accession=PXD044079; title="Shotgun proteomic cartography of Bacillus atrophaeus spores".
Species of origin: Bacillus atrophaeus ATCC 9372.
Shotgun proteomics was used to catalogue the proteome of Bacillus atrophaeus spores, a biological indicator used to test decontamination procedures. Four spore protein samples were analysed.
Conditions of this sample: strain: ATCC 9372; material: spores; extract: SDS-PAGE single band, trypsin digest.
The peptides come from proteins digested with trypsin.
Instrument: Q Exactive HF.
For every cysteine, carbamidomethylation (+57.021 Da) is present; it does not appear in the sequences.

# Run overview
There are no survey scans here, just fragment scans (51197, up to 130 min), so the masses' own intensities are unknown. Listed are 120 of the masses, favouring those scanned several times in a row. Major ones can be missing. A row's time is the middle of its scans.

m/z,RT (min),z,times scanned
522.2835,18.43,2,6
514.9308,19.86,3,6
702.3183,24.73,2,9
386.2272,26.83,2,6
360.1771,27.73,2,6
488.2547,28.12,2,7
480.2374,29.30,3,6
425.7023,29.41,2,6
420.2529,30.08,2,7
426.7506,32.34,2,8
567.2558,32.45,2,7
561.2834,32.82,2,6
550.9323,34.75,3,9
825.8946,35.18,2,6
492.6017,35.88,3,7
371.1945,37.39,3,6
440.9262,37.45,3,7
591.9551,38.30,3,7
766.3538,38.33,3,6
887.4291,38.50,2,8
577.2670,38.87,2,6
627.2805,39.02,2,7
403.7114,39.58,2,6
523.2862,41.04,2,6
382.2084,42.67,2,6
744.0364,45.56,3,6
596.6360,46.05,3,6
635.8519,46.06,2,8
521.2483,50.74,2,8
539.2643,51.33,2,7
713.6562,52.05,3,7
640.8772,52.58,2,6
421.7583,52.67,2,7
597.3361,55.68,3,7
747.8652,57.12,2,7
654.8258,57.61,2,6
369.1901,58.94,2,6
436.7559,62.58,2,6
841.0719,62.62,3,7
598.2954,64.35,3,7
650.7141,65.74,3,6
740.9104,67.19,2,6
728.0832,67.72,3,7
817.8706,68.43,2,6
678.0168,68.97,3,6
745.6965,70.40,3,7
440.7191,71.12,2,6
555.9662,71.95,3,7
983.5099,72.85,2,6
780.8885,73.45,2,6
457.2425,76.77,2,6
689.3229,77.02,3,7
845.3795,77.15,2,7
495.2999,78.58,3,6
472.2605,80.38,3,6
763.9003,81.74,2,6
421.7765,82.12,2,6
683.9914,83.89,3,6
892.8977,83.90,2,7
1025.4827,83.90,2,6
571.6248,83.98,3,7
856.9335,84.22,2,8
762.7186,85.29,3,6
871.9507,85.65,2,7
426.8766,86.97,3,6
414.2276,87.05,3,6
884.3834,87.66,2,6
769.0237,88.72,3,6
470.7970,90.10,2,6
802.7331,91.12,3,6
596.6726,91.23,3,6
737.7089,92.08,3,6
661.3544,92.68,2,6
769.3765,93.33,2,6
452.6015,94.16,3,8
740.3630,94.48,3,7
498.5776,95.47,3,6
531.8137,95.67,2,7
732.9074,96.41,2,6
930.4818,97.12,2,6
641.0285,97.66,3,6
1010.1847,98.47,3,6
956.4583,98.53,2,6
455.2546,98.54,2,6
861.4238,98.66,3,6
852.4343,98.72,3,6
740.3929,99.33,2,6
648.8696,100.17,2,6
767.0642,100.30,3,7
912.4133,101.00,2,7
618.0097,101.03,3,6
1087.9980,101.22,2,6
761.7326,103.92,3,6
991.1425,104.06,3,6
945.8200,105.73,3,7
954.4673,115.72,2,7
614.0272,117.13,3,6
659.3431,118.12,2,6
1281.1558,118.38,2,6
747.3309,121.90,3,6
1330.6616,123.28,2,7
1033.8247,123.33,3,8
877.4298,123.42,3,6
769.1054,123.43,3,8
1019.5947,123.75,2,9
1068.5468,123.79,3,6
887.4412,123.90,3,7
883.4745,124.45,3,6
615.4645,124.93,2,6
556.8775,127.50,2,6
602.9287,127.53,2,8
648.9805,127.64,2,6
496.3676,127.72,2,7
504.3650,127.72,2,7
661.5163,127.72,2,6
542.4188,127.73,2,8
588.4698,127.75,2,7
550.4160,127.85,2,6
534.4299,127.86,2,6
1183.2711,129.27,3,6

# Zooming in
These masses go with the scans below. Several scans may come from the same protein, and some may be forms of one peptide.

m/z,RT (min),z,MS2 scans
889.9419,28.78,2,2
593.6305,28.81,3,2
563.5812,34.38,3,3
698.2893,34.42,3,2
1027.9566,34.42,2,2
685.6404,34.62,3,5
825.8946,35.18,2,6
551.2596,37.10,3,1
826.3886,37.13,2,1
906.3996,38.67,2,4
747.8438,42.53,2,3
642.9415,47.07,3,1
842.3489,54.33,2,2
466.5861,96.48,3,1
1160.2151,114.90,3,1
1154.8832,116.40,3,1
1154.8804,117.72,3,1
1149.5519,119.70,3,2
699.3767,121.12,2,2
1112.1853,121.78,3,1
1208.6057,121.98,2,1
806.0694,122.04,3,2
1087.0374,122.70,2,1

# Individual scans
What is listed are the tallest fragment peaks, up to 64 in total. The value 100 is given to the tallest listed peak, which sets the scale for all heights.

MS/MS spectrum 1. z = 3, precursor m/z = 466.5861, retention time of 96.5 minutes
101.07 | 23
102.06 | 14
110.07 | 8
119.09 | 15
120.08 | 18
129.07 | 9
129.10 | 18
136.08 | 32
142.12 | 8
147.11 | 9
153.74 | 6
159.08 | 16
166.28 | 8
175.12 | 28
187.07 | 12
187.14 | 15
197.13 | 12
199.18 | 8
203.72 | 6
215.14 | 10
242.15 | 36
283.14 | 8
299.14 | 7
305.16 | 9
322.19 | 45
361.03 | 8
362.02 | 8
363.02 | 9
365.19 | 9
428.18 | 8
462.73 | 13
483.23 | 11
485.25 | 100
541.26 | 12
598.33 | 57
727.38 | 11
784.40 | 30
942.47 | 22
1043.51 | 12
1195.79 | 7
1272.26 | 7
Proposed peptides:
  GAILTGTGEIYFR, probability 0.99
Protein: Oligopeptide ABC transporter (Binding lipoprotein) (BATR1942_03350, A0ABM5LUU7)
Peak annotations: [(485.25, "y3"), (598.33, "y4"), (322.19, "y2"), (242.15, "b3"), (136.08, "Imm-Y"), (784.40, "y6"), (175.12, "y1"), (101.07, "a2"), (942.47, "y8"), (120.08, "Imm-F"), (159.08, "internal TG"), (187.14, "internal LT-CO"), (102.06, "Imm-E"), (462.73, "y8-H2O 2+"), (197.13, "internal LT-H2O"), (187.07, "internal GE"), (1043.51, "y9"), (727.38, "y5"), (215.14, "internal LT"), (129.07, "b2"), (305.16, "y2-NH3")]

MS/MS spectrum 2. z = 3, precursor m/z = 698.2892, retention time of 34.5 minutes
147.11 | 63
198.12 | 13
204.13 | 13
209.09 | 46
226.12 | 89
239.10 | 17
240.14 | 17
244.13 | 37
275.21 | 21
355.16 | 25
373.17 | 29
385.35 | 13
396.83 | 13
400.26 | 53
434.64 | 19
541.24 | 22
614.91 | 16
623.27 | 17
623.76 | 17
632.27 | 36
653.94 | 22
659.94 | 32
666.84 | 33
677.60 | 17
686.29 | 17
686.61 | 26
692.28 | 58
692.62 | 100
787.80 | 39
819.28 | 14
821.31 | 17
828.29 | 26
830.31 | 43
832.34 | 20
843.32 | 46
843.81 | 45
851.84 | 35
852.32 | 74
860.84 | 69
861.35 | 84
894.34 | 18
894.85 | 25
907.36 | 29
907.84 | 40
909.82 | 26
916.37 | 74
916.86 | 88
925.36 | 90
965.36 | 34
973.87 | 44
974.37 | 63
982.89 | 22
Proposed peptides:
  DKEGGNNDTGWENAEYKK, carrying a calcium ion in place of two protons (+37.947 Da) at an undetermined site, probability 0.40
Protein: Oligopeptide ABC transporter (Binding lipoprotein) (BATR1942_03350, A0ABM5LUU7), if the peptide is right
Peak annotations: [(692.62, "p-NH3 3+"), (925.36, "y16 2+"), (226.12, "b2-H2O"), (916.86, "y16-NH3 2+"), (861.35, "y15 2+ isotope"), (916.37, "y16-H2O 2+"), (852.32, "y15-NH3 2+"), (860.84, "y15 2+"), (974.37, "b17 2+ isotope"), (147.11, "y1"), (692.28, "p-H2O 3+"), (973.87, "b17 2+"), (830.31, "b8"), (244.13, "b2"), (632.27, "y10 2+"), (851.84, "y15-H2O 2+"), (965.36, "b17-NH3 2+"), (659.94, "y17 3+"), (373.17, "b3"), (828.29, "b15 2+"), (909.82, "b16 2+"), (355.16, "b3-H2O"), (275.21, "y2"), (832.34, "y14 2+"), (623.76, "y10-NH3 2+"), (623.27, "y10-H2O 2+"), (819.28, "b15-H2O 2+")]

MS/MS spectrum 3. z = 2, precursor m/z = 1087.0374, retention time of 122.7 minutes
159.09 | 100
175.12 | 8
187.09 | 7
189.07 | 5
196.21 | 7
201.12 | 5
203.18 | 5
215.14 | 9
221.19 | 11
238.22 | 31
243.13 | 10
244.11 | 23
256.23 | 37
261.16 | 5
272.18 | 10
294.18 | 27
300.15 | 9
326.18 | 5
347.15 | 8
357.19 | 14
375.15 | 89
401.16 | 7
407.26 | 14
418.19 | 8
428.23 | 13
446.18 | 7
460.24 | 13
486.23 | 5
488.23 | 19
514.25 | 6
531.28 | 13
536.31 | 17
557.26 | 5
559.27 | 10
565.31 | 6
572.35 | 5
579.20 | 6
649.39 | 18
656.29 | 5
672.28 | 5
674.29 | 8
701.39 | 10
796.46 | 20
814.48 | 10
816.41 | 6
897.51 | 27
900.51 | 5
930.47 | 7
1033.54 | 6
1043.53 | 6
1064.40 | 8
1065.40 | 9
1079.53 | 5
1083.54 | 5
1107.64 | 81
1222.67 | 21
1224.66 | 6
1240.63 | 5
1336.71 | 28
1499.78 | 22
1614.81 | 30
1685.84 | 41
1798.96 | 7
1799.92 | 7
Proposed peptides:
  MGWLADYNDPITFLELFK, probability 0.99
Protein: Oligopeptide ABC transporter (Binding lipoprotein) (BATR1942_03350, A0ABM5LUU7)
Peak annotations: [(159.09, "Imm-W"), (375.15, "b3"), (1107.64, "y9"), (1685.84, "y14"), (1614.81, "y13"), (1336.71, "y11"), (897.51, "y7"), (294.18, "y2"), (244.11, "internal GW"), (1499.78, "y12"), (1222.67, "y10"), (796.46, "y6"), (488.23, "b4"), (649.39, "y5"), (536.31, "y4"), (357.19, "internal GWL"), (407.26, "y3"), (460.24, "a4"), (531.28, "a5"), (428.23, "internal GWLA"), (701.39, "internal PITFLE"), (243.13, "internal LE"), (559.27, "b5"), (215.14, "internal IT"), (300.15, "internal LAD"), (674.29, "b6"), (347.15, "a3"), (486.23, "internal WLAD"), (656.29, "b6-H2O"), (261.16, "internal FL"), (189.07, "b2")]

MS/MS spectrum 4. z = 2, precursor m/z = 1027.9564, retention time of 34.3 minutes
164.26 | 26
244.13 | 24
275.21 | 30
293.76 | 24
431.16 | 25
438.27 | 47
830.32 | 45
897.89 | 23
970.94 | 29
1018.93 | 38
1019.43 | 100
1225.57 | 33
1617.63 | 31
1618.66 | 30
Proposed peptides:
  DKEGGNNDTGWENAEYKK, probability 0.60
Protein: Oligopeptide ABC transporter (Binding lipoprotein) (BATR1942_03350, A0ABM5LUU7), if the peptide is right
Peak annotations: [(1019.43, "p-NH3 2+"), (438.27, "y3"), (830.32, "b8"), (1018.93, "p-H2O 2+"), (1225.57, "y10"), (1617.63, "b15"), (275.21, "y2"), (244.13, "b2"), (897.89, "y16-NH3 2+")]

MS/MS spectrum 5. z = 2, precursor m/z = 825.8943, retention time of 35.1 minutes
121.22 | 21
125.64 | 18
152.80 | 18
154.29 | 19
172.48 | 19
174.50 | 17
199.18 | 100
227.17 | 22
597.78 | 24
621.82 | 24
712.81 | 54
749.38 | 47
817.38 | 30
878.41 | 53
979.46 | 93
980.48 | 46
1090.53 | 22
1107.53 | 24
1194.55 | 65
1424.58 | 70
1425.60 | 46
Proposed peptides:
  LLDDSQTETDETKR, probability 0.90
Protein: Oligopeptide ABC transporter (Binding lipoprotein) (BATR1942_03350, A0ABM5LUU7)
Peak annotations: [(199.18, "a2"), (979.46, "y8"), (1194.55, "y10"), (712.81, "y12 2+"), (878.41, "y7"), (749.38, "y6"), (817.38, "p-NH3 2+"), (597.78, "y10 2+"), (1107.53, "y9"), (227.17, "b2")]

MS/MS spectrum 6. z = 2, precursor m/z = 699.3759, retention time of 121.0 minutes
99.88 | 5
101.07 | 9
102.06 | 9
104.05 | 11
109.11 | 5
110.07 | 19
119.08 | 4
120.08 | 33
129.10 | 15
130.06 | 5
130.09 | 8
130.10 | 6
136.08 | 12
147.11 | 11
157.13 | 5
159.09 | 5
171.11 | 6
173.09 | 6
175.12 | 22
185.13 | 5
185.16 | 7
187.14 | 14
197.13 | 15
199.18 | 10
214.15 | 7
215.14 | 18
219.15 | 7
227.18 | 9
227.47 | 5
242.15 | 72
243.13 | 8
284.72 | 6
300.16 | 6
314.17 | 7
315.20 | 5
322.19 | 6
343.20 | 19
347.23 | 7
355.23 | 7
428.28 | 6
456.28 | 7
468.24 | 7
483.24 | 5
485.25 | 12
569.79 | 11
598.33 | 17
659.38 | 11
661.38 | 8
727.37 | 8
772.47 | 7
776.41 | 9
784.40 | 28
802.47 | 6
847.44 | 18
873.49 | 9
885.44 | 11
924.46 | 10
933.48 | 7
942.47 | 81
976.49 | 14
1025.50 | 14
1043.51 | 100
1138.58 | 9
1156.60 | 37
The same neutral mass as scan 1, at another charge, but 25 min later. Shared peaks include that scan's b3, y1, y2, y3, y4, y6, y8 and y9.
Proposed peptides:
  GAILTGTGEIYFR, probability 0.99
Protein: Oligopeptide ABC transporter (Binding lipoprotein) (BATR1942_03350, A0ABM5LUU7)
Peak annotations: [(1043.51, "y9"), (942.47, "y8"), (242.15, "b3"), (1156.60, "y10"), (120.08, "Imm-F"), (784.40, "y6"), (175.12, "y1"), (215.14, "internal LT"), (598.33, "y4"), (197.13, "internal LT-H2O"), (187.14, "internal LT-CO"), (1025.50, "y9-H2O"), (485.25, "y3"), (136.08, "Imm-Y"), (569.79, "y10-H2O 2+"), (885.44, "y7"), (199.18, "internal IL-CO"), (924.46, "y8-H2O"), (227.18, "internal IL"), (1138.58, "y10-H2O"), (102.06, "Imm-E"), (101.07, "a2"), (214.15, "a3"), (355.23, "b4"), (456.28, "b5"), (428.28, "a5"), (322.19, "y2"), (300.16, "internal GEI"), (157.13, "internal AI-CO"), (185.13, "internal AI")]

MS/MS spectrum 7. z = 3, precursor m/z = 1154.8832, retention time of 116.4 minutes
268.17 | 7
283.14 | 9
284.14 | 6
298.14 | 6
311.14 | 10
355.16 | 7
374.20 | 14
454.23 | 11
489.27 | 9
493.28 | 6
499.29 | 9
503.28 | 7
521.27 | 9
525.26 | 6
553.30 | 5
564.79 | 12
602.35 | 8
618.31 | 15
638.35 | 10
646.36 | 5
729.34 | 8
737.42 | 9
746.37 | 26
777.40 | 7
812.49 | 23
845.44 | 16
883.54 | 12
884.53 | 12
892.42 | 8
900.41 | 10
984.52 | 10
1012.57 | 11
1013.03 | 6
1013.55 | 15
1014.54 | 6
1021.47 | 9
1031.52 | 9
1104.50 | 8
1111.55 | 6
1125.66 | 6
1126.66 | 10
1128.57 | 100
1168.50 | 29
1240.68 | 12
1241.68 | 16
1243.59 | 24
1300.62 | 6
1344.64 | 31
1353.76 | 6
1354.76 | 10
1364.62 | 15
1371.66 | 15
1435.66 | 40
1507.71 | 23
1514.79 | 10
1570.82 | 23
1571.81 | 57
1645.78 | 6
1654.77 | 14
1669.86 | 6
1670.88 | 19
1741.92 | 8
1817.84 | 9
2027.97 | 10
Proposed peptides:
  KAEGIFMDEM[Oxidation]PVAPIYFYTDPWVQDENLK, probability 0.99
Protein: Oligopeptide ABC transporter (Binding lipoprotein) (BATR1942_03350, A0ABM5LUU7)
Peak annotations: [(1128.57, "y9"), (1435.66, "b13"), (1344.64, "y11"), (1168.50, "b10"), (746.37, "y6"), (1243.59, "y10"), (1507.71, "y12"), (845.44, "y7"), (1371.66, "b13-CH4SO"), (1364.62, "b12"), (618.31, "y5"), (1654.77, "y13"), (564.79, "y9 2+"), (900.41, "y14-H2O 2+"), (2027.97, "y16"), (311.14, "internal YF"), (521.27, "internal PIYF"), (499.29, "b5"), (1817.84, "y14"), (283.14, "internal YF-CO"), (1031.52, "y8"), (1021.47, "b9"), (729.34, "y6-NH3"), (1104.50, "b10-CH4SO"), (892.42, "b8"), (503.28, "y4"), (777.40, "b7"), (268.17, "internal PVA"), (1111.55, "y9-NH3"), (1645.78, "b15"), (284.14, "internal PW"), (1300.62, "b12-CH4SO"), (646.36, "b6")]
Likely co-fragmented peptide: IAVGPEAVGCIDIEAPIIDNLK, 2+, precursor 1154.12. Ions: y4 489.27, y5 602.35, b7 638.35, b8 737.42, y7 812.49, y9 1012.57, y11 1240.68, y12 1353.76, y14 1570.82

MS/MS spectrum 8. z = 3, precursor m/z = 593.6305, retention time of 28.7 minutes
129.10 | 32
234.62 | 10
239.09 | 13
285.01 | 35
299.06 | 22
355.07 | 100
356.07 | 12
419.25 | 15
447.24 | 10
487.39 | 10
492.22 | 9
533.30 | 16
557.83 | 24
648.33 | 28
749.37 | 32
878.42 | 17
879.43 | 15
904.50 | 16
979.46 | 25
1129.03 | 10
Compared with scan 5, this peptide measures about 128.10 Da heavier. Shared peaks include scan 5's y6, y7 and y8.
Proposed peptides:
  KLLDDSQTETDETKR, probability 0.90
Protein: Oligopeptide ABC transporter (Binding lipoprotein) (BATR1942_03350, A0ABM5LUU7)
Peak annotations: [(749.37, "y6"), (648.33, "y5"), (979.46, "y8"), (878.42, "y7"), (533.30, "y4")]

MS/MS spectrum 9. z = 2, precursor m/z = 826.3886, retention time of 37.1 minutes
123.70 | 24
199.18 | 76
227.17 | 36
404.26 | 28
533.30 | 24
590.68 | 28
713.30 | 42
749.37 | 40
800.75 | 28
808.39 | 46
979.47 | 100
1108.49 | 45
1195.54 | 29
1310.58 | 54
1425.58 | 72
Relative to scan 5, this peptide measures about 0.99 Da heavier. Shared peaks include that scan's b2, y6 and y8. Moved by the same mass, divided by the ion's charge: that scan's y9 to 1108.49, y10 to 1195.54, y12 2+ to 713.30.
Proposed peptides:
  LLDDSQ[Deamidated]TETDETKR, probability 0.98
Protein: Oligopeptide ABC transporter (Binding lipoprotein) (BATR1942_03350, A0ABM5LUU7)
Peak annotations: [(979.47, "y8"), (199.18, "a2"), (1425.58, "y12"), (1310.58, "y11"), (1108.49, "y9"), (713.30, "y12 2+"), (749.37, "y6"), (227.17, "b2"), (1195.54, "y10"), (404.26, "y3"), (533.30, "y4")]

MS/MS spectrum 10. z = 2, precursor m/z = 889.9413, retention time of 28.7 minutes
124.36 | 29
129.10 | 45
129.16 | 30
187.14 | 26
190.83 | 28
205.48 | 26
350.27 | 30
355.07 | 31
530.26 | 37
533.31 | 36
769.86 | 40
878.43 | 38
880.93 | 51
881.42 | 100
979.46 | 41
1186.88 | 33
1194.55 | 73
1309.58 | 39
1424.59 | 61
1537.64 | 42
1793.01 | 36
The same neutral mass as scan 8, at another charge and at about the same time. Recurring here: scan 8's y4, y7 and y8.
Proposed peptides:
  KLLDDSQTETDETKR, probability 0.90
Protein: Oligopeptide ABC transporter (Binding lipoprotein) (BATR1942_03350, A0ABM5LUU7)
Peak annotations: [(881.42, "p-NH3 2+"), (1194.55, "y10"), (1424.59, "y12"), (880.93, "p-H2O 2+"), (979.46, "y8"), (1309.58, "y11"), (878.43, "y7"), (533.31, "y4")]

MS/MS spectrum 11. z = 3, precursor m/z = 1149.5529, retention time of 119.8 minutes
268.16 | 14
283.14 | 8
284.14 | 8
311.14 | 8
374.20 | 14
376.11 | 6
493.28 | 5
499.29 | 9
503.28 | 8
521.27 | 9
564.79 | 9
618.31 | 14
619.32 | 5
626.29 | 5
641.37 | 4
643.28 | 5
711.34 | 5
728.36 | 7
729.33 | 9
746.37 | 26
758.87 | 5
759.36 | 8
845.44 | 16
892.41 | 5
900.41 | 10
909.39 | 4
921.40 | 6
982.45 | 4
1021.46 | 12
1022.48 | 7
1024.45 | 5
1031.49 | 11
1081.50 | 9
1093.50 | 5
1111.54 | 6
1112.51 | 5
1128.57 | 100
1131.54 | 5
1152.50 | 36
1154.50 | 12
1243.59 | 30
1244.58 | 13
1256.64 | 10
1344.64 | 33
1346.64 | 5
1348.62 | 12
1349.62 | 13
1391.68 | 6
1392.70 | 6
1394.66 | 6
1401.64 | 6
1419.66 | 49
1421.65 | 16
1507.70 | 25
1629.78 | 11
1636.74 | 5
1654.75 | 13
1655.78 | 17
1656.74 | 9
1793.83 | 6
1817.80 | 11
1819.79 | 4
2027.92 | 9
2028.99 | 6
Against scan 7, the neutral mass is about 15.99 Da lighter. Recurring here: that scan's y6, y7, y9, y9 2+, y10, y11, y12 and y13. Moved by the same mass: that scan's b10 to 1152.50, b12 to 1348.62, b13 to 1419.66, b15 to 1629.78.
Proposed peptides:
  KAEGIFMDEMPVAPIYFYTDPWVQDENLK, probability 0.99
Protein: Oligopeptide ABC transporter (Binding lipoprotein) (BATR1942_03350, A0ABM5LUU7)
Peak annotations: [(1128.57, "y9"), (1419.66, "b13"), (1152.50, "b10"), (1344.64, "y11"), (1243.59, "y10"), (746.37, "y6"), (1507.70, "y12"), (845.44, "y7"), (618.31, "y5"), (268.16, "internal PVA"), (1349.62, "b12 isotope"), (1654.75, "y13"), (1348.62, "b12"), (1021.46, "b9"), (1629.78, "b15"), (900.41, "y14-H2O 2+"), (499.29, "b5"), (729.33, "y6-NH3"), (521.27, "internal PIYF"), (564.79, "y9 2+"), (284.14, "internal PW"), (503.28, "y4"), (283.14, "internal YF-CO"), (311.14, "internal YF"), (728.36, "y6-H2O"), (1401.64, "b13-H2O"), (1111.54, "y9-NH3"), (376.11, "internal MDE"), (1636.74, "y13-H2O"), (892.41, "b8"), (758.87, "b14 2+"), (626.29, "internal PWVQD")]

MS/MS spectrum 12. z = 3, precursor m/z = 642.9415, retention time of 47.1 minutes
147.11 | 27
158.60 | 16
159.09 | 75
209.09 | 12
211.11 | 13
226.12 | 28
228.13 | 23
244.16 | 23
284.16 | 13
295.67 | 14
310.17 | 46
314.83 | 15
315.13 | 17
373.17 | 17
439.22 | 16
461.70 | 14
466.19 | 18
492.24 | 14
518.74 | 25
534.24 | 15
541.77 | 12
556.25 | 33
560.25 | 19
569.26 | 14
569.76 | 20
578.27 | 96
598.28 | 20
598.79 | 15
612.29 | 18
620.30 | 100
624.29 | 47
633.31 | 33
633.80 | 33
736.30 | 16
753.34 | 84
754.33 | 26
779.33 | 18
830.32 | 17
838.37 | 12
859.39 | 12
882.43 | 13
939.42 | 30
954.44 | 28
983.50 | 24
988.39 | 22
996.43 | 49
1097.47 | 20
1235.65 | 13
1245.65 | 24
Proposed peptides:
  DKEGGNNDTGWENAEYK, probability 0.99
Protein: Oligopeptide ABC transporter (Binding lipoprotein) (BATR1942_03350, A0ABM5LUU7)
Peak annotations: [(753.34, "y6"), (159.09, "Imm-W"), (996.43, "y8"), (624.29, "y5"), (310.17, "y2"), (939.42, "y7"), (226.12, "b2-H2O"), (147.11, "y1"), (988.39, "b10"), (1097.47, "y9"), (466.19, "b9 2+"), (830.32, "b8"), (315.13, "internal ENA"), (373.17, "b3"), (736.30, "b14-NH3 2+"), (439.22, "y3"), (461.70, "y7-NH3 2+"), (492.24, "y4-H2O"), (211.11, "y3-H2O 2+")]

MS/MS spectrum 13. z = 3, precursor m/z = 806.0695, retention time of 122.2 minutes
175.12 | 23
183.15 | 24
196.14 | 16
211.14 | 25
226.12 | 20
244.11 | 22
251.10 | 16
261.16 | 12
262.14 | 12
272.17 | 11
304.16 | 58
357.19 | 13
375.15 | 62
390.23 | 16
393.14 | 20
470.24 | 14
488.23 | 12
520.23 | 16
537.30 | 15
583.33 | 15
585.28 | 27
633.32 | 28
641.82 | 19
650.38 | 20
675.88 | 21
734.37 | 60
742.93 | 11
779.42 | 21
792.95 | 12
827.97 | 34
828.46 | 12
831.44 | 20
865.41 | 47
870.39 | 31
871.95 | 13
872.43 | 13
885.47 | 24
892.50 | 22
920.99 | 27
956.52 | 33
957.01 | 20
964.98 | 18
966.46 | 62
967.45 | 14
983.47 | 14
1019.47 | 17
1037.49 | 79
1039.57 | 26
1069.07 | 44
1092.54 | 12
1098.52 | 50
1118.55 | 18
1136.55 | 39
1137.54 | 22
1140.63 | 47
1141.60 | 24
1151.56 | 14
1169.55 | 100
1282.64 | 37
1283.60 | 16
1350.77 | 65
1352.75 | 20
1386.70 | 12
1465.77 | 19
Compared with scan 3, the neutral mass is about 243.13 Da heavier. Shared peaks include that scan's b3 and b4. Shifted by that mass: that scan's y2 to 537.30 (y4 here), y3 to 650.38 (y5 here), y4 to 779.42 (y6 here), y5 to 892.50 (y7 here), y6 to 1039.57 (y8 here).
Proposed peptides:
  MGWLADYNDPITFLELFKDK, probability 0.99
Protein: Oligopeptide ABC transporter (Binding lipoprotein) (BATR1942_03350, A0ABM5LUU7)
Peak annotations: [(1350.77, "y11"), (375.15, "b3"), (1140.63, "y9"), (1039.57, "y8"), (892.50, "y7"), (779.42, "y6"), (675.88, "y11 2+"), (393.14, "internal DYN"), (650.38, "y5"), (1465.77, "y12"), (964.98, "y16 2+"), (390.23, "y3"), (537.30, "y4"), (871.95, "y14 2+"), (357.19, "internal GWL"), (262.14, "y2"), (488.23, "b4")]

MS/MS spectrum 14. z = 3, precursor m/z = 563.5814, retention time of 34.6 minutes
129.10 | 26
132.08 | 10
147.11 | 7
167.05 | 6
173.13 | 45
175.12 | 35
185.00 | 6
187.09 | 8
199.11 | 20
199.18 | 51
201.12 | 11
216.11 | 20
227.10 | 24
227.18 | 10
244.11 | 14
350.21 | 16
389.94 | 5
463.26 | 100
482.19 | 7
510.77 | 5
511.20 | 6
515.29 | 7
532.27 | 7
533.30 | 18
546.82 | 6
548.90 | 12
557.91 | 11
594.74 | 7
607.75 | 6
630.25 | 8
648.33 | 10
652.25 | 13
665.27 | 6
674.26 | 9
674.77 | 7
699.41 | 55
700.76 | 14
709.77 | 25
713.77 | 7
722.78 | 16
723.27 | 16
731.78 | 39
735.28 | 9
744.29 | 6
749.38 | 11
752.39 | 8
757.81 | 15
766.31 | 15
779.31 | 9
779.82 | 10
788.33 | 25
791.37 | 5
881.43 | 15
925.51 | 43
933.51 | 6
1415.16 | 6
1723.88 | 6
Compared with scan 5, this peptide measures about 37.95 Da heavier. The peaks in common include scan 5's b2 and y6. Shifted by that mass, divided by the ion's charge: scan 5's y12 2+ to 731.78.
Proposed peptides:
  LLDDSQTETDETKR plus a calcium ion in place of two protons (+37.947 Da), site not determined, probability 0.90
Protein: Oligopeptide ABC transporter (Binding lipoprotein) (BATR1942_03350, A0ABM5LUU7)
Peak annotations: [(199.18, "a2"), (731.78, "y12 2+"), (175.12, "y1"), (788.33, "y13 2+"), (533.30, "y4"), (722.78, "y12-H2O 2+"), (723.27, "y12-NH3 2+"), (757.81, "b13 2+"), (749.38, "y6"), (557.91, "p-NH3 3+"), (227.18, "b2"), (648.33, "y5"), (779.82, "y13-NH3 2+"), (779.31, "y13-H2O 2+"), (674.26, "y11 2+"), (515.29, "y4-H2O"), (665.27, "y11-H2O 2+")]

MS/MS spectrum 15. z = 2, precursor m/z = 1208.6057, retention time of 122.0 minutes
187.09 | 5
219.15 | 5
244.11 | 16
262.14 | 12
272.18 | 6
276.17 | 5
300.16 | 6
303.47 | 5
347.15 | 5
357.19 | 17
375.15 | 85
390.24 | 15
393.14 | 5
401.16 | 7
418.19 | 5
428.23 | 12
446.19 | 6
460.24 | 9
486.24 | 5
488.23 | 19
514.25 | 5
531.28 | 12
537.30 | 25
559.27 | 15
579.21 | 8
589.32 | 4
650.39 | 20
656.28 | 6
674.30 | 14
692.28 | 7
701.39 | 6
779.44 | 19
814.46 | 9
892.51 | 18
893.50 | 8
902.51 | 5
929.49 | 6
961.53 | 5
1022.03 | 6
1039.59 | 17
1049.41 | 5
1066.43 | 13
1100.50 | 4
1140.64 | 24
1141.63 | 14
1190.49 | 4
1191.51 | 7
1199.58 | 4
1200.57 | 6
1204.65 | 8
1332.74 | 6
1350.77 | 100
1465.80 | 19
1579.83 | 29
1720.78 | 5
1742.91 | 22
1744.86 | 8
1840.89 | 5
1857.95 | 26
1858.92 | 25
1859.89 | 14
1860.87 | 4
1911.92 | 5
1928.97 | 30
Same neutral mass as scan 13, in a different charge state and at about the same time. The peaks in common include that scan's y4, y5, y6, y7, y8, y9, y11 and y12.
Proposed peptides:
  MGWLADYNDPITFLELFKDK, probability 0.90
Protein: Oligopeptide ABC transporter (Binding lipoprotein) (BATR1942_03350, A0ABM5LUU7)
Peak annotations: [(1350.77, "y11"), (375.15, "b3"), (1928.97, "y16"), (1579.83, "y13"), (1857.95, "y15"), (537.30, "y4"), (1140.64, "y9"), (1742.91, "y14"), (650.39, "y5"), (1465.80, "y12"), (488.23, "b4"), (779.44, "y6"), (892.51, "y7"), (1039.59, "y8"), (357.19, "internal GWL"), (244.11, "internal GW"), (390.24, "y3"), (559.27, "b5"), (674.30, "b6"), (1066.43, "b9"), (531.28, "a5"), (262.14, "y2"), (428.23, "internal GWLA"), (460.24, "a4"), (701.39, "internal PITFLE"), (656.28, "b6-H2O"), (393.14, "internal DYN"), (1840.89, "y15-NH3"), (276.17, "internal FK"), (1049.41, "b9-NH3"), (347.15, "a3"), (1199.58, "p-H2O 2+")]

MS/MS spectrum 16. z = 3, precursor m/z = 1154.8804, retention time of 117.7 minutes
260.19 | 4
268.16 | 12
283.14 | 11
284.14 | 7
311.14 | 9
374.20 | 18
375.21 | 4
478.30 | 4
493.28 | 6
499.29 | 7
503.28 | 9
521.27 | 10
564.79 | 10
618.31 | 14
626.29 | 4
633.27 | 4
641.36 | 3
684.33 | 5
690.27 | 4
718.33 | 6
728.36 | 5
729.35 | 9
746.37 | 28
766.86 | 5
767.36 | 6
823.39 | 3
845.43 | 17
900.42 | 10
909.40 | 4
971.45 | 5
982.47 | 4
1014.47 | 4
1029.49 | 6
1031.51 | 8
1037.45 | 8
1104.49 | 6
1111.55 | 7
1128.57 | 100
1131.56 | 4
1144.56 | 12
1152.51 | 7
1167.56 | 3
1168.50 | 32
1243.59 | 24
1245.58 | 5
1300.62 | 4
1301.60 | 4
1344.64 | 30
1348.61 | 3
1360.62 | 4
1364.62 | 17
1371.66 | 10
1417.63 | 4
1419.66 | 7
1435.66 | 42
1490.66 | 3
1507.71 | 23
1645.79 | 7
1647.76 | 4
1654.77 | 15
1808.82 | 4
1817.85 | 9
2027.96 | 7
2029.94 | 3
Same precursor as scan 7. A modification may sit on another residue here, which would move the fragments between the two sites. Shared peaks include that scan's y9, y9 2+, y10, y11, y12, y13, y14 and y16.
Proposed peptides:
  KAEGIFM[Oxidation]DEMPVAPIYFYTDPWVQDENLK, probability 0.95
Protein: Oligopeptide ABC transporter (Binding lipoprotein) (BATR1942_03350, A0ABM5LUU7)
Peak annotations: [(1128.57, "y9"), (1435.66, "b13"), (1168.50, "b10"), (1344.64, "y11"), (746.37, "y6"), (1243.59, "y10"), (1507.71, "y12"), (845.43, "y7"), (1364.62, "b12"), (1654.77, "y13"), (618.31, "y5"), (268.16, "internal PVA"), (283.14, "internal YF-CO"), (1371.66, "b13-CH4SO"), (900.42, "y14-H2O 2+"), (564.79, "y9 2+"), (521.27, "internal PIYF"), (729.35, "y6-NH3"), (311.14, "internal YF"), (503.28, "y4"), (1817.85, "y14"), (1031.51, "y8"), (1037.45, "b9"), (284.14, "internal PW"), (499.29, "b5"), (1111.55, "y9-NH3"), (2027.96, "y16"), (1645.79, "b15"), (1104.49, "b10-CH4SO"), (718.33, "b13 2+"), (767.36, "b14 2+ isotope"), (728.36, "y6-H2O"), (766.86, "b14 2+"), (684.33, "internal PIYFY"), (1300.62, "b12-CH4SO"), (478.30, "internal PVAPI"), (1417.63, "b13-H2O"), (626.29, "internal PWVQD"), (260.19, "y2"), (633.27, "b11 2+"), (641.36, "internal PVAPIY"), (823.39, "b15 2+")]

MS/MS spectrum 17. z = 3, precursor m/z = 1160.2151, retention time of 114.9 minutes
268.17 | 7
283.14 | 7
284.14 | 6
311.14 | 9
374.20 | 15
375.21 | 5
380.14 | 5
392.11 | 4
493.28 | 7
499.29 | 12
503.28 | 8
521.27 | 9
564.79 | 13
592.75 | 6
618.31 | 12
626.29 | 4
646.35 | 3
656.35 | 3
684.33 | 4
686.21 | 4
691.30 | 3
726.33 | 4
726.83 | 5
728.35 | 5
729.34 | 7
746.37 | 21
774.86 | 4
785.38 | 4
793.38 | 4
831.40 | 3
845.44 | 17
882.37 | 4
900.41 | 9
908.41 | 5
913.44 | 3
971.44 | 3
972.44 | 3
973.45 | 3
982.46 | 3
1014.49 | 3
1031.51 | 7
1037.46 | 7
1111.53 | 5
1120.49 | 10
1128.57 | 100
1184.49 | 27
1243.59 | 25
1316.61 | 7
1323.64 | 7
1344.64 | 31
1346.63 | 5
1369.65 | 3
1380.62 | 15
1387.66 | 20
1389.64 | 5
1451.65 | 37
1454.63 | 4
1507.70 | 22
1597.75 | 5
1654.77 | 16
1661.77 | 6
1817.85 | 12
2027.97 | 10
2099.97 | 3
Compared with scan 7, the neutral mass is about 16.00 Da heavier. Shared peaks include that scan's y9, y9 2+, y10, y11, y12, y13, y14 and y16. Shifted by that mass: scan 7's b7 to 793.38, b8 to 908.41, b9 to 1037.46, b10 to 1184.49, b12 to 1380.62.
Proposed peptides:
  KAEGIFM[Oxidation]DEM[Oxidation]PVAPIYFYTDPWVQDENLK, probability 0.99
Protein: Oligopeptide ABC transporter (Binding lipoprotein) (BATR1942_03350, A0ABM5LUU7)
Peak annotations: [(1128.57, "y9"), (1451.65, "b13"), (1344.64, "y11"), (1184.49, "b10"), (1243.59, "y10"), (1507.70, "y12"), (746.37, "y6"), (1387.66, "b13-CH4SO"), (845.44, "y7"), (1654.77, "y13"), (1380.62, "b12"), (564.79, "y9 2+"), (499.29, "b5"), (618.31, "y5"), (1817.85, "y14"), (1120.49, "b10-CH4SO"), (2027.97, "y16"), (900.41, "y14-H2O 2+"), (311.14, "internal YF"), (521.27, "internal PIYF"), (503.28, "y4"), (729.34, "y6-NH3"), (1316.61, "b12-CH4SO"), (1031.51, "y8"), (283.14, "internal YF-CO"), (1037.46, "b9"), (268.17, "internal PVA"), (1661.77, "b15"), (284.14, "internal PW"), (592.75, "b10 2+"), (728.35, "y6-H2O"), (726.83, "b13 2+ isotope"), (908.41, "b8"), (1111.53, "y9-NH3"), (380.14, "internal YTD"), (793.38, "b7"), (726.33, "b13 2+"), (626.29, "internal PWVQD"), (392.11, "internal M[Oxidation]DE"), (774.86, "b14 2+"), (1014.49, "y16 2+"), (646.35, "b6"), (831.40, "b15 2+")]

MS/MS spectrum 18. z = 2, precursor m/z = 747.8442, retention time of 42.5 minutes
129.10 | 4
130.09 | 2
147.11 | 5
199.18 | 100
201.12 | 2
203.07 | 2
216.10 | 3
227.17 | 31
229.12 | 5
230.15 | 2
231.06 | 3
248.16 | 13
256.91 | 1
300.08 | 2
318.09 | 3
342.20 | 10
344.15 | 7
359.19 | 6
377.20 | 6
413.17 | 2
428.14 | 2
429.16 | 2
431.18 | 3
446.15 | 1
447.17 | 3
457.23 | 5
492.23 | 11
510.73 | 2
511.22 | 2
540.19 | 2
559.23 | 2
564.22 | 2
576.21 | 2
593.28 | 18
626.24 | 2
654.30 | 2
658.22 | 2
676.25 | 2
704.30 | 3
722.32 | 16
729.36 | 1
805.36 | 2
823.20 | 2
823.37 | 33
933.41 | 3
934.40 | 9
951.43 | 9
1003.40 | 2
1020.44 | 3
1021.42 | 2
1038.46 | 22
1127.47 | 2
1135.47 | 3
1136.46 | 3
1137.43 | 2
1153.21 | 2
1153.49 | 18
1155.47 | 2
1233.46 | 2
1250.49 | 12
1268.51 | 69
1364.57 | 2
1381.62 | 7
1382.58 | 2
Relative to scan 5, this peptide measures about 156.10 Da lighter. Recurring here: scan 5's b2. Shifted by that mass: that scan's y6 to 593.28 (y5 here), y7 to 722.32 (y6 here), y8 to 823.37 (y7 here), y9 to 951.43 (y8 here), y10 to 1038.46 (y9 here).
Proposed peptides:
  LLDDSQTETDETK, probability 0.99
Protein: Oligopeptide ABC transporter (Binding lipoprotein) (BATR1942_03350, A0ABM5LUU7)
Peak annotations: [(199.18, "a2"), (1268.51, "y11"), (823.37, "y7"), (227.17, "b2"), (1038.46, "y9"), (1153.49, "y10"), (593.28, "y5"), (722.32, "y6"), (248.16, "y2"), (1250.49, "y11-H2O"), (492.23, "y4"), (342.20, "b3"), (951.43, "y8"), (934.40, "y8-NH3"), (344.15, "internal LDD"), (359.19, "y3-H2O"), (377.20, "y3"), (147.11, "y1"), (457.23, "b4"), (229.12, "internal LD"), (129.10, "y1-H2O"), (231.06, "internal DD"), (933.41, "y8-H2O"), (1020.44, "y9-H2O"), (431.18, "internal LDDS"), (1136.46, "y10-NH3"), (1135.47, "y10-H2O"), (216.10, "internal SQ"), (318.09, "internal DDS"), (704.30, "y6-H2O"), (511.22, "y9-NH3 2+"), (201.12, "internal LD-CO"), (300.08, "internal DDS-H2O"), (230.15, "y2-H2O"), (1021.42, "y9-NH3"), (654.30, "b6-H2O"), (203.07, "internal DS"), (1364.57, "y12-NH3"), (805.36, "y7-H2O"), (510.73, "y9-H2O 2+"), (130.09, "y1-NH3"), (626.24, "y11-NH3 2+"), (446.15, "internal DDSQ")]

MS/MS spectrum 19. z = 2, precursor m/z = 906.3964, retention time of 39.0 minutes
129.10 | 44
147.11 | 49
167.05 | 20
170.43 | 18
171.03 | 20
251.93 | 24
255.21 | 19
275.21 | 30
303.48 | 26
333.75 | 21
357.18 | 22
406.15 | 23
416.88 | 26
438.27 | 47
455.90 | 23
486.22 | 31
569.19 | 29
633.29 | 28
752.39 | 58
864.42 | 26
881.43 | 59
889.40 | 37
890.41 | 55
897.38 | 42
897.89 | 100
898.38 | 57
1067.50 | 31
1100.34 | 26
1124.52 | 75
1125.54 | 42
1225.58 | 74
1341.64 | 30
Proposed peptides:
  EGGNNDTGWENAEYKK, probability 0.99
Protein: Oligopeptide ABC transporter (Binding lipoprotein) (BATR1942_03350, A0ABM5LUU7)
Peak annotations: [(897.89, "p-NH3 2+"), (1124.52, "y9"), (1225.58, "y10"), (881.43, "y7"), (752.39, "y6"), (147.11, "y1"), (438.27, "y3"), (129.10, "y1-H2O"), (897.38, "p-H2O 2+"), (1067.50, "y8"), (275.21, "y2"), (569.19, "b6-H2O"), (864.42, "y7-NH3")]

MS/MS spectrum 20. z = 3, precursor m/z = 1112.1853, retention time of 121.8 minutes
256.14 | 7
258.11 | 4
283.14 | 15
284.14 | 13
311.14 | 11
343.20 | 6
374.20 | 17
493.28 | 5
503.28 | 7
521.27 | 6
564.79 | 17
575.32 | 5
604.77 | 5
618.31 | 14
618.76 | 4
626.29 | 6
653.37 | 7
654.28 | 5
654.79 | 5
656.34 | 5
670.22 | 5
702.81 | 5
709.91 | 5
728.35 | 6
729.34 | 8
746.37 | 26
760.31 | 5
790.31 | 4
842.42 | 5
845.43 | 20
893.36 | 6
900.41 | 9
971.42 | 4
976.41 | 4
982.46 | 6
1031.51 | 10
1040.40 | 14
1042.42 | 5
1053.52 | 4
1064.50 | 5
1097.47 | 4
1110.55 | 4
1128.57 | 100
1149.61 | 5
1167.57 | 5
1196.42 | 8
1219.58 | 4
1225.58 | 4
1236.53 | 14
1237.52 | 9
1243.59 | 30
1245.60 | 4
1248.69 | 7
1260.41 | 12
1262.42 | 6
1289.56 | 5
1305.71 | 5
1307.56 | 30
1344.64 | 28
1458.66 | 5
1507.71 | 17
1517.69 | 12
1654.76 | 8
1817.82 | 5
Against scan 16, this peptide measures about 128.09 Da lighter. Shared peaks include that scan's y8, y9, y9 2+, y10, y11, y12, y13 and y14. Shifted by that mass: that scan's b10 to 1040.40 (b9 here), b12 to 1236.53 (b11 here), b13 to 1307.56 (b12 here), b15 to 1517.69 (b14 here).
Proposed peptides:
  AEGIFMDEM[Oxidation]PVAPIYFYTDPWVQDENLK, probability 0.85
  AEGIFM[Oxidation]DEMPVAPIYFYTDPWVQDENLK, probability 0.10
Protein: Oligopeptide ABC transporter (Binding lipoprotein) (BATR1942_03350, A0ABM5LUU7)
Peak annotations (first sequence): [(1128.57, "y9"), (1243.59, "y10"), (1307.56, "b12"), (1344.64, "y11"), (746.37, "y6"), (845.43, "y7"), (564.79, "y9 2+"), (1507.71, "y12"), (283.14, "internal YF-CO"), (618.31, "y5"), (1236.53, "b11"), (1040.40, "b9"), (284.14, "internal PW"), (1517.69, "b14"), (311.14, "internal YF"), (1031.51, "y8"), (900.41, "y14-H2O 2+"), (1654.76, "y13"), (729.34, "y6-NH3"), (256.14, "internal PW-CO"), (503.28, "y4"), (626.29, "internal PWVQD"), (728.35, "y6-H2O"), (893.36, "b8"), (521.27, "internal PIYF"), (1289.56, "b12-H2O"), (1817.82, "y14"), (258.11, "b3"), (976.41, "b9-CH4SO"), (1225.58, "y10-H2O"), (1110.55, "y9-H2O")]

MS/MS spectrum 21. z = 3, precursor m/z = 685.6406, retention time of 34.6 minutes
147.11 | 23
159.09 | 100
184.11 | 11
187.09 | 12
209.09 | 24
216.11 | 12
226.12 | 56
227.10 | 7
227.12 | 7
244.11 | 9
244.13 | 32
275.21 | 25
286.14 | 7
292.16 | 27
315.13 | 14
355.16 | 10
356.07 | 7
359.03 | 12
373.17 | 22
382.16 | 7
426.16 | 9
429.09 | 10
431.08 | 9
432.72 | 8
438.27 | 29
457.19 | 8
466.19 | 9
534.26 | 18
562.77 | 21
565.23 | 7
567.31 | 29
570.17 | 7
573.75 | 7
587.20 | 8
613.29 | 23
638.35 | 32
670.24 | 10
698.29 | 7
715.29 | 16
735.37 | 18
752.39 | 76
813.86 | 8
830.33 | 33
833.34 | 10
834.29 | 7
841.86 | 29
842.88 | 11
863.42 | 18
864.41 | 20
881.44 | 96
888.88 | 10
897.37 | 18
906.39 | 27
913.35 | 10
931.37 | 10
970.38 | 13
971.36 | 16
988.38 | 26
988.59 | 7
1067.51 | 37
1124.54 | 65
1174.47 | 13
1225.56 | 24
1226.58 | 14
Against scan 12, this peptide measures about 128.10 Da heavier. The peaks in common include that scan's b3, b8, b9 2+, b10 and y1. Moved by the same mass: that scan's y2 to 438.27 (y3 here), y3 to 567.31 (y4 here), y5 to 752.39 (y6 here), y6 to 881.44 (y7 here), y7 to 1067.51 (y8 here).
Proposed peptides:
  DKEGGNNDTGWENAEYKK, probability 0.99
Protein: Oligopeptide ABC transporter (Binding lipoprotein) (BATR1942_03350, A0ABM5LUU7)
Peak annotations: [(159.09, "Imm-W"), (881.44, "y7"), (752.39, "y6"), (1124.54, "y9"), (226.12, "b2-H2O"), (1067.51, "y8"), (830.33, "b8"), (638.35, "y5"), (244.13, "b2"), (567.31, "y4"), (438.27, "y3"), (841.86, "y15 2+"), (292.16, "internal YK"), (906.39, "y16 2+"), (988.38, "b10"), (275.21, "y2"), (1225.56, "y10"), (613.29, "y10 2+"), (147.11, "y1"), (373.17, "b3"), (562.77, "y9 2+"), (864.41, "y7-NH3"), (863.42, "y7-H2O"), (534.26, "y8 2+"), (735.37, "y6-NH3"), (897.37, "y16-H2O 2+"), (971.36, "b10-NH3"), (715.29, "b7"), (315.13, "internal ENA"), (1174.47, "b11"), (970.38, "b10-H2O"), (216.11, "internal GW-CO"), (187.09, "b3 2+"), (355.16, "b3-H2O"), (931.37, "b9"), (913.35, "b9-H2O"), (244.11, "internal GW"), (466.19, "b9 2+"), (457.19, "b9-H2O 2+"), (432.72, "y7-NH3 2+"), (227.10, "b2-NH3")]

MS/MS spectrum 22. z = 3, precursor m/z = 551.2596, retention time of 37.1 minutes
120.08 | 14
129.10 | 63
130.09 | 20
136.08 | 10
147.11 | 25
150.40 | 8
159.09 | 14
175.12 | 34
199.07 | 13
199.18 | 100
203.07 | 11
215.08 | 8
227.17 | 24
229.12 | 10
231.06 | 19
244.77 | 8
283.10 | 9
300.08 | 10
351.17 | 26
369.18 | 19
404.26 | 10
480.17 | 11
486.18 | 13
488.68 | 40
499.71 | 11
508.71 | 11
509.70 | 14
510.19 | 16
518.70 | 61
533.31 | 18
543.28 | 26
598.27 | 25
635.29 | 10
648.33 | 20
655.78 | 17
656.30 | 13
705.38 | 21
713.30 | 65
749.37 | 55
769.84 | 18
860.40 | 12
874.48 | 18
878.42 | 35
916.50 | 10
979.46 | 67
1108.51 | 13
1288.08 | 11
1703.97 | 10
The same neutral mass as scan 9, in a different charge state and at about the same time. Shared peaks include scan 9's b2, y3, y4, y6, y8, y9 and y12 2+.
Proposed peptides:
  LLDDSQ[Deamidated]TETDETKR, probability 0.98
Protein: Oligopeptide ABC transporter (Binding lipoprotein) (BATR1942_03350, A0ABM5LUU7)
Peak annotations: [(199.18, "a2"), (979.46, "y8"), (713.30, "y12 2+"), (749.37, "y6"), (878.42, "y7"), (175.12, "y1"), (598.27, "y10 2+"), (227.17, "b2"), (648.33, "y5"), (231.06, "internal DD"), (769.84, "y13 2+"), (533.31, "y4"), (655.78, "y11 2+"), (1108.51, "y9"), (860.40, "y7-H2O"), (203.07, "internal DS"), (404.26, "y3"), (229.12, "internal LD")]

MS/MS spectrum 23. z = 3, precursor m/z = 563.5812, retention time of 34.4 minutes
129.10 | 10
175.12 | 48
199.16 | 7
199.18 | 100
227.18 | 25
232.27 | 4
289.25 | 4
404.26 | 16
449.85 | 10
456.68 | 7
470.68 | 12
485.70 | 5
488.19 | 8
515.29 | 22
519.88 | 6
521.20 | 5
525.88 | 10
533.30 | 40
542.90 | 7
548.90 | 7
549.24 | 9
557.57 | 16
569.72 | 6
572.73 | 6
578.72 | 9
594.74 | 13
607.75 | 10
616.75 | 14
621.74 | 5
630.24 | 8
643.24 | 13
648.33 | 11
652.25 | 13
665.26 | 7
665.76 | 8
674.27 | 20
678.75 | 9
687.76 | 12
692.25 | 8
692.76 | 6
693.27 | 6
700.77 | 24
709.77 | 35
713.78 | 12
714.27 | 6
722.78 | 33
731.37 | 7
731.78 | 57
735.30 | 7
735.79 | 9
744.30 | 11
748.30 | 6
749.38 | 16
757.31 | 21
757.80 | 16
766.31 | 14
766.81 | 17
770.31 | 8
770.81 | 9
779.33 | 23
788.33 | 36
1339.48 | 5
Same precursor as scan 14 and at about the same time. A modification may sit on another residue here, which would move the fragments between the two sites. Shared peaks include that scan's b2, y1, y4, y5, y6, y11 2+, y12 2+ and y13 2+.
Proposed peptides:
  LLDDSQTETDETKR, carrying a calcium ion in place of two protons (+37.947 Da) at an undetermined site, probability 0.90
Protein: Oligopeptide ABC transporter (Binding lipoprotein) (BATR1942_03350, A0ABM5LUU7)
Peak annotations: [(199.18, "a2"), (731.78, "y12 2+"), (175.12, "y1"), (533.30, "y4"), (788.33, "y13 2+"), (722.78, "y12-H2O 2+"), (227.18, "b2"), (779.33, "y13-H2O 2+"), (515.29, "y4-H2O"), (674.27, "y11 2+"), (557.57, "p-H2O 3+"), (749.38, "y6"), (404.26, "y3"), (616.75, "y10 2+"), (648.33, "y5"), (607.75, "y10-H2O 2+"), (525.88, "y13 3+"), (449.85, "y11 3+"), (665.76, "y11-NH3 2+"), (488.19, "y12 3+"), (731.37, "y6-H2O"), (665.26, "y11-H2O 2+")]

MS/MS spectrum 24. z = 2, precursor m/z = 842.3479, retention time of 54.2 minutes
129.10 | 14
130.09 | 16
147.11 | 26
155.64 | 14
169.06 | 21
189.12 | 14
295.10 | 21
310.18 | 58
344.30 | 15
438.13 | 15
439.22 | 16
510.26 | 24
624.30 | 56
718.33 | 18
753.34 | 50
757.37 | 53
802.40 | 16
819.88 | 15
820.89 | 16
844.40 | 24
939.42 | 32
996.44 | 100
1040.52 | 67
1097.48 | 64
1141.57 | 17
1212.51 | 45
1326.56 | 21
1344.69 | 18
Against scan 19, this peptide measures about 128.10 Da lighter. Recurring here: scan 19's y1. Moved by the same mass: that scan's y3 to 310.18 (y2 here), y6 to 624.30 (y5 here), y7 to 753.34 (y6 here), y8 to 939.42 (y7 here), y9 to 996.44 (y8 here).
Proposed peptides:
  EGGNNDTGWENAEYK, probability 0.99
Protein: Oligopeptide ABC transporter (Binding lipoprotein) (BATR1942_03350, A0ABM5LUU7)
Peak annotations: [(996.44, "y8"), (1097.48, "y9"), (310.18, "y2"), (624.30, "y5"), (753.34, "y6"), (1212.51, "y10"), (939.42, "y7"), (147.11, "y1"), (510.26, "y4"), (169.06, "b2-H2O"), (1326.56, "y11"), (439.22, "y3"), (130.09, "y1-NH3"), (129.10, "y1-H2O")]
Likely co-fragmented peptide: VLNTNTPVSPPASEEK, 2+, precursor 841.94. Ions: y7 757.37, y8 844.40, y10 1040.52, y11 1141.57

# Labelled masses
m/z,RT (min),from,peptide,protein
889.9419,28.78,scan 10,KLLDDSQTETDETKR,Oligopeptide ABC transporter (Binding lipoprotein) (A0ABM5LUU7)
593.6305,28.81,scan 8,KLLDDSQTETDETKR,Oligopeptide ABC transporter (Binding lipoprotein) (A0ABM5LUU7)
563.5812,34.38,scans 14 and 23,LLDDSQTETDETKR + a calcium ion in place of two protons (+37.947 Da) (site open),Oligopeptide ABC transporter (Binding lipoprotein) (A0ABM5LUU7)
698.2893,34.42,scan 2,"DKEGGNNDTGWENAEYKK plus a calcium ion in place of two protons (+37.947 Da), site not determined (only a guess)","Oligopeptide ABC transporter (Binding lipoprotein) (A0ABM5LUU7), if the peptide is right"
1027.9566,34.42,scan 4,DKEGGNNDTGWENAEYKK (uncertain),"Oligopeptide ABC transporter (Binding lipoprotein) (A0ABM5LUU7), if the peptide is right"
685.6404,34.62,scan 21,DKEGGNNDTGWENAEYKK,Oligopeptide ABC transporter (Binding lipoprotein) (A0ABM5LUU7)
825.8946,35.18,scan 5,LLDDSQTETDETKR,Oligopeptide ABC transporter (Binding lipoprotein) (A0ABM5LUU7)
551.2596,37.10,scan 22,LLDDSQ[Deamidated]TETDETKR,Oligopeptide ABC transporter (Binding lipoprotein) (A0ABM5LUU7)
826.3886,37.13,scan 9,LLDDSQ[Deamidated]TETDETKR,Oligopeptide ABC transporter (Binding lipoprotein) (A0ABM5LUU7)
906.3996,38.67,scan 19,EGGNNDTGWENAEYKK,Oligopeptide ABC transporter (Binding lipoprotein) (A0ABM5LUU7)
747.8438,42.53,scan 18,LLDDSQTETDETK,Oligopeptide ABC transporter (Binding lipoprotein) (A0ABM5LUU7)
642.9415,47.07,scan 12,DKEGGNNDTGWENAEYK,Oligopeptide ABC transporter (Binding lipoprotein) (A0ABM5LUU7)
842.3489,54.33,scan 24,EGGNNDTGWENAEYK,Oligopeptide ABC transporter (Binding lipoprotein) (A0ABM5LUU7)
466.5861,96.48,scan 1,GAILTGTGEIYFR,Oligopeptide ABC transporter (Binding lipoprotein) (A0ABM5LUU7)
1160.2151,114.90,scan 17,KAEGIFM[Oxidation]DEM[Oxidation]PVAPIYFYTDPWVQDENLK,Oligopeptide ABC transporter (Binding lipoprotein) (A0ABM5LUU7)
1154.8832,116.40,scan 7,KAEGIFMDEM[Oxidation]PVAPIYFYTDPWVQDENLK,Oligopeptide ABC transporter (Binding lipoprotein) (A0ABM5LUU7)
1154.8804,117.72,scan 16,KAEGIFM[Oxidation]DEMPVAPIYFYTDPWVQDENLK,Oligopeptide ABC transporter (Binding lipoprotein) (A0ABM5LUU7)
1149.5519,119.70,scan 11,KAEGIFMDEMPVAPIYFYTDPWVQDENLK,Oligopeptide ABC transporter (Binding lipoprotein) (A0ABM5LUU7)
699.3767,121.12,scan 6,GAILTGTGEIYFR,Oligopeptide ABC transporter (Binding lipoprotein) (A0ABM5LUU7)
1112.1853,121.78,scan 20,AEGIFMDEM[Oxidation]PVAPIYFYTDPWVQDENLK (site uncertain),Oligopeptide ABC transporter (Binding lipoprotein) (A0ABM5LUU7)
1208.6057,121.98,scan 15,MGWLADYNDPITFLELFKDK,Oligopeptide ABC transporter (Binding lipoprotein) (A0ABM5LUU7)
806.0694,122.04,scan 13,MGWLADYNDPITFLELFKDK,Oligopeptide ABC transporter (Binding lipoprotein) (A0ABM5LUU7)
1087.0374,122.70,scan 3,MGWLADYNDPITFLELFK,Oligopeptide ABC transporter (Binding lipoprotein) (A0ABM5LUU7)

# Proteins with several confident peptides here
- Scans 1, 3, 5, 6, 7, 8, 9, 10, 11, 12, 13, 14, 15, 16, 17, 18, 19, 20, 21, 22, 23 and 24: 12 peptides of Oligopeptide ABC transporter (Binding lipoprotein) (BATR1942_03350, A0ABM5LUU7). These scans cover residues 444-493 and 499-540 of its 545 residues. Scans 2 and 4 may belong here too.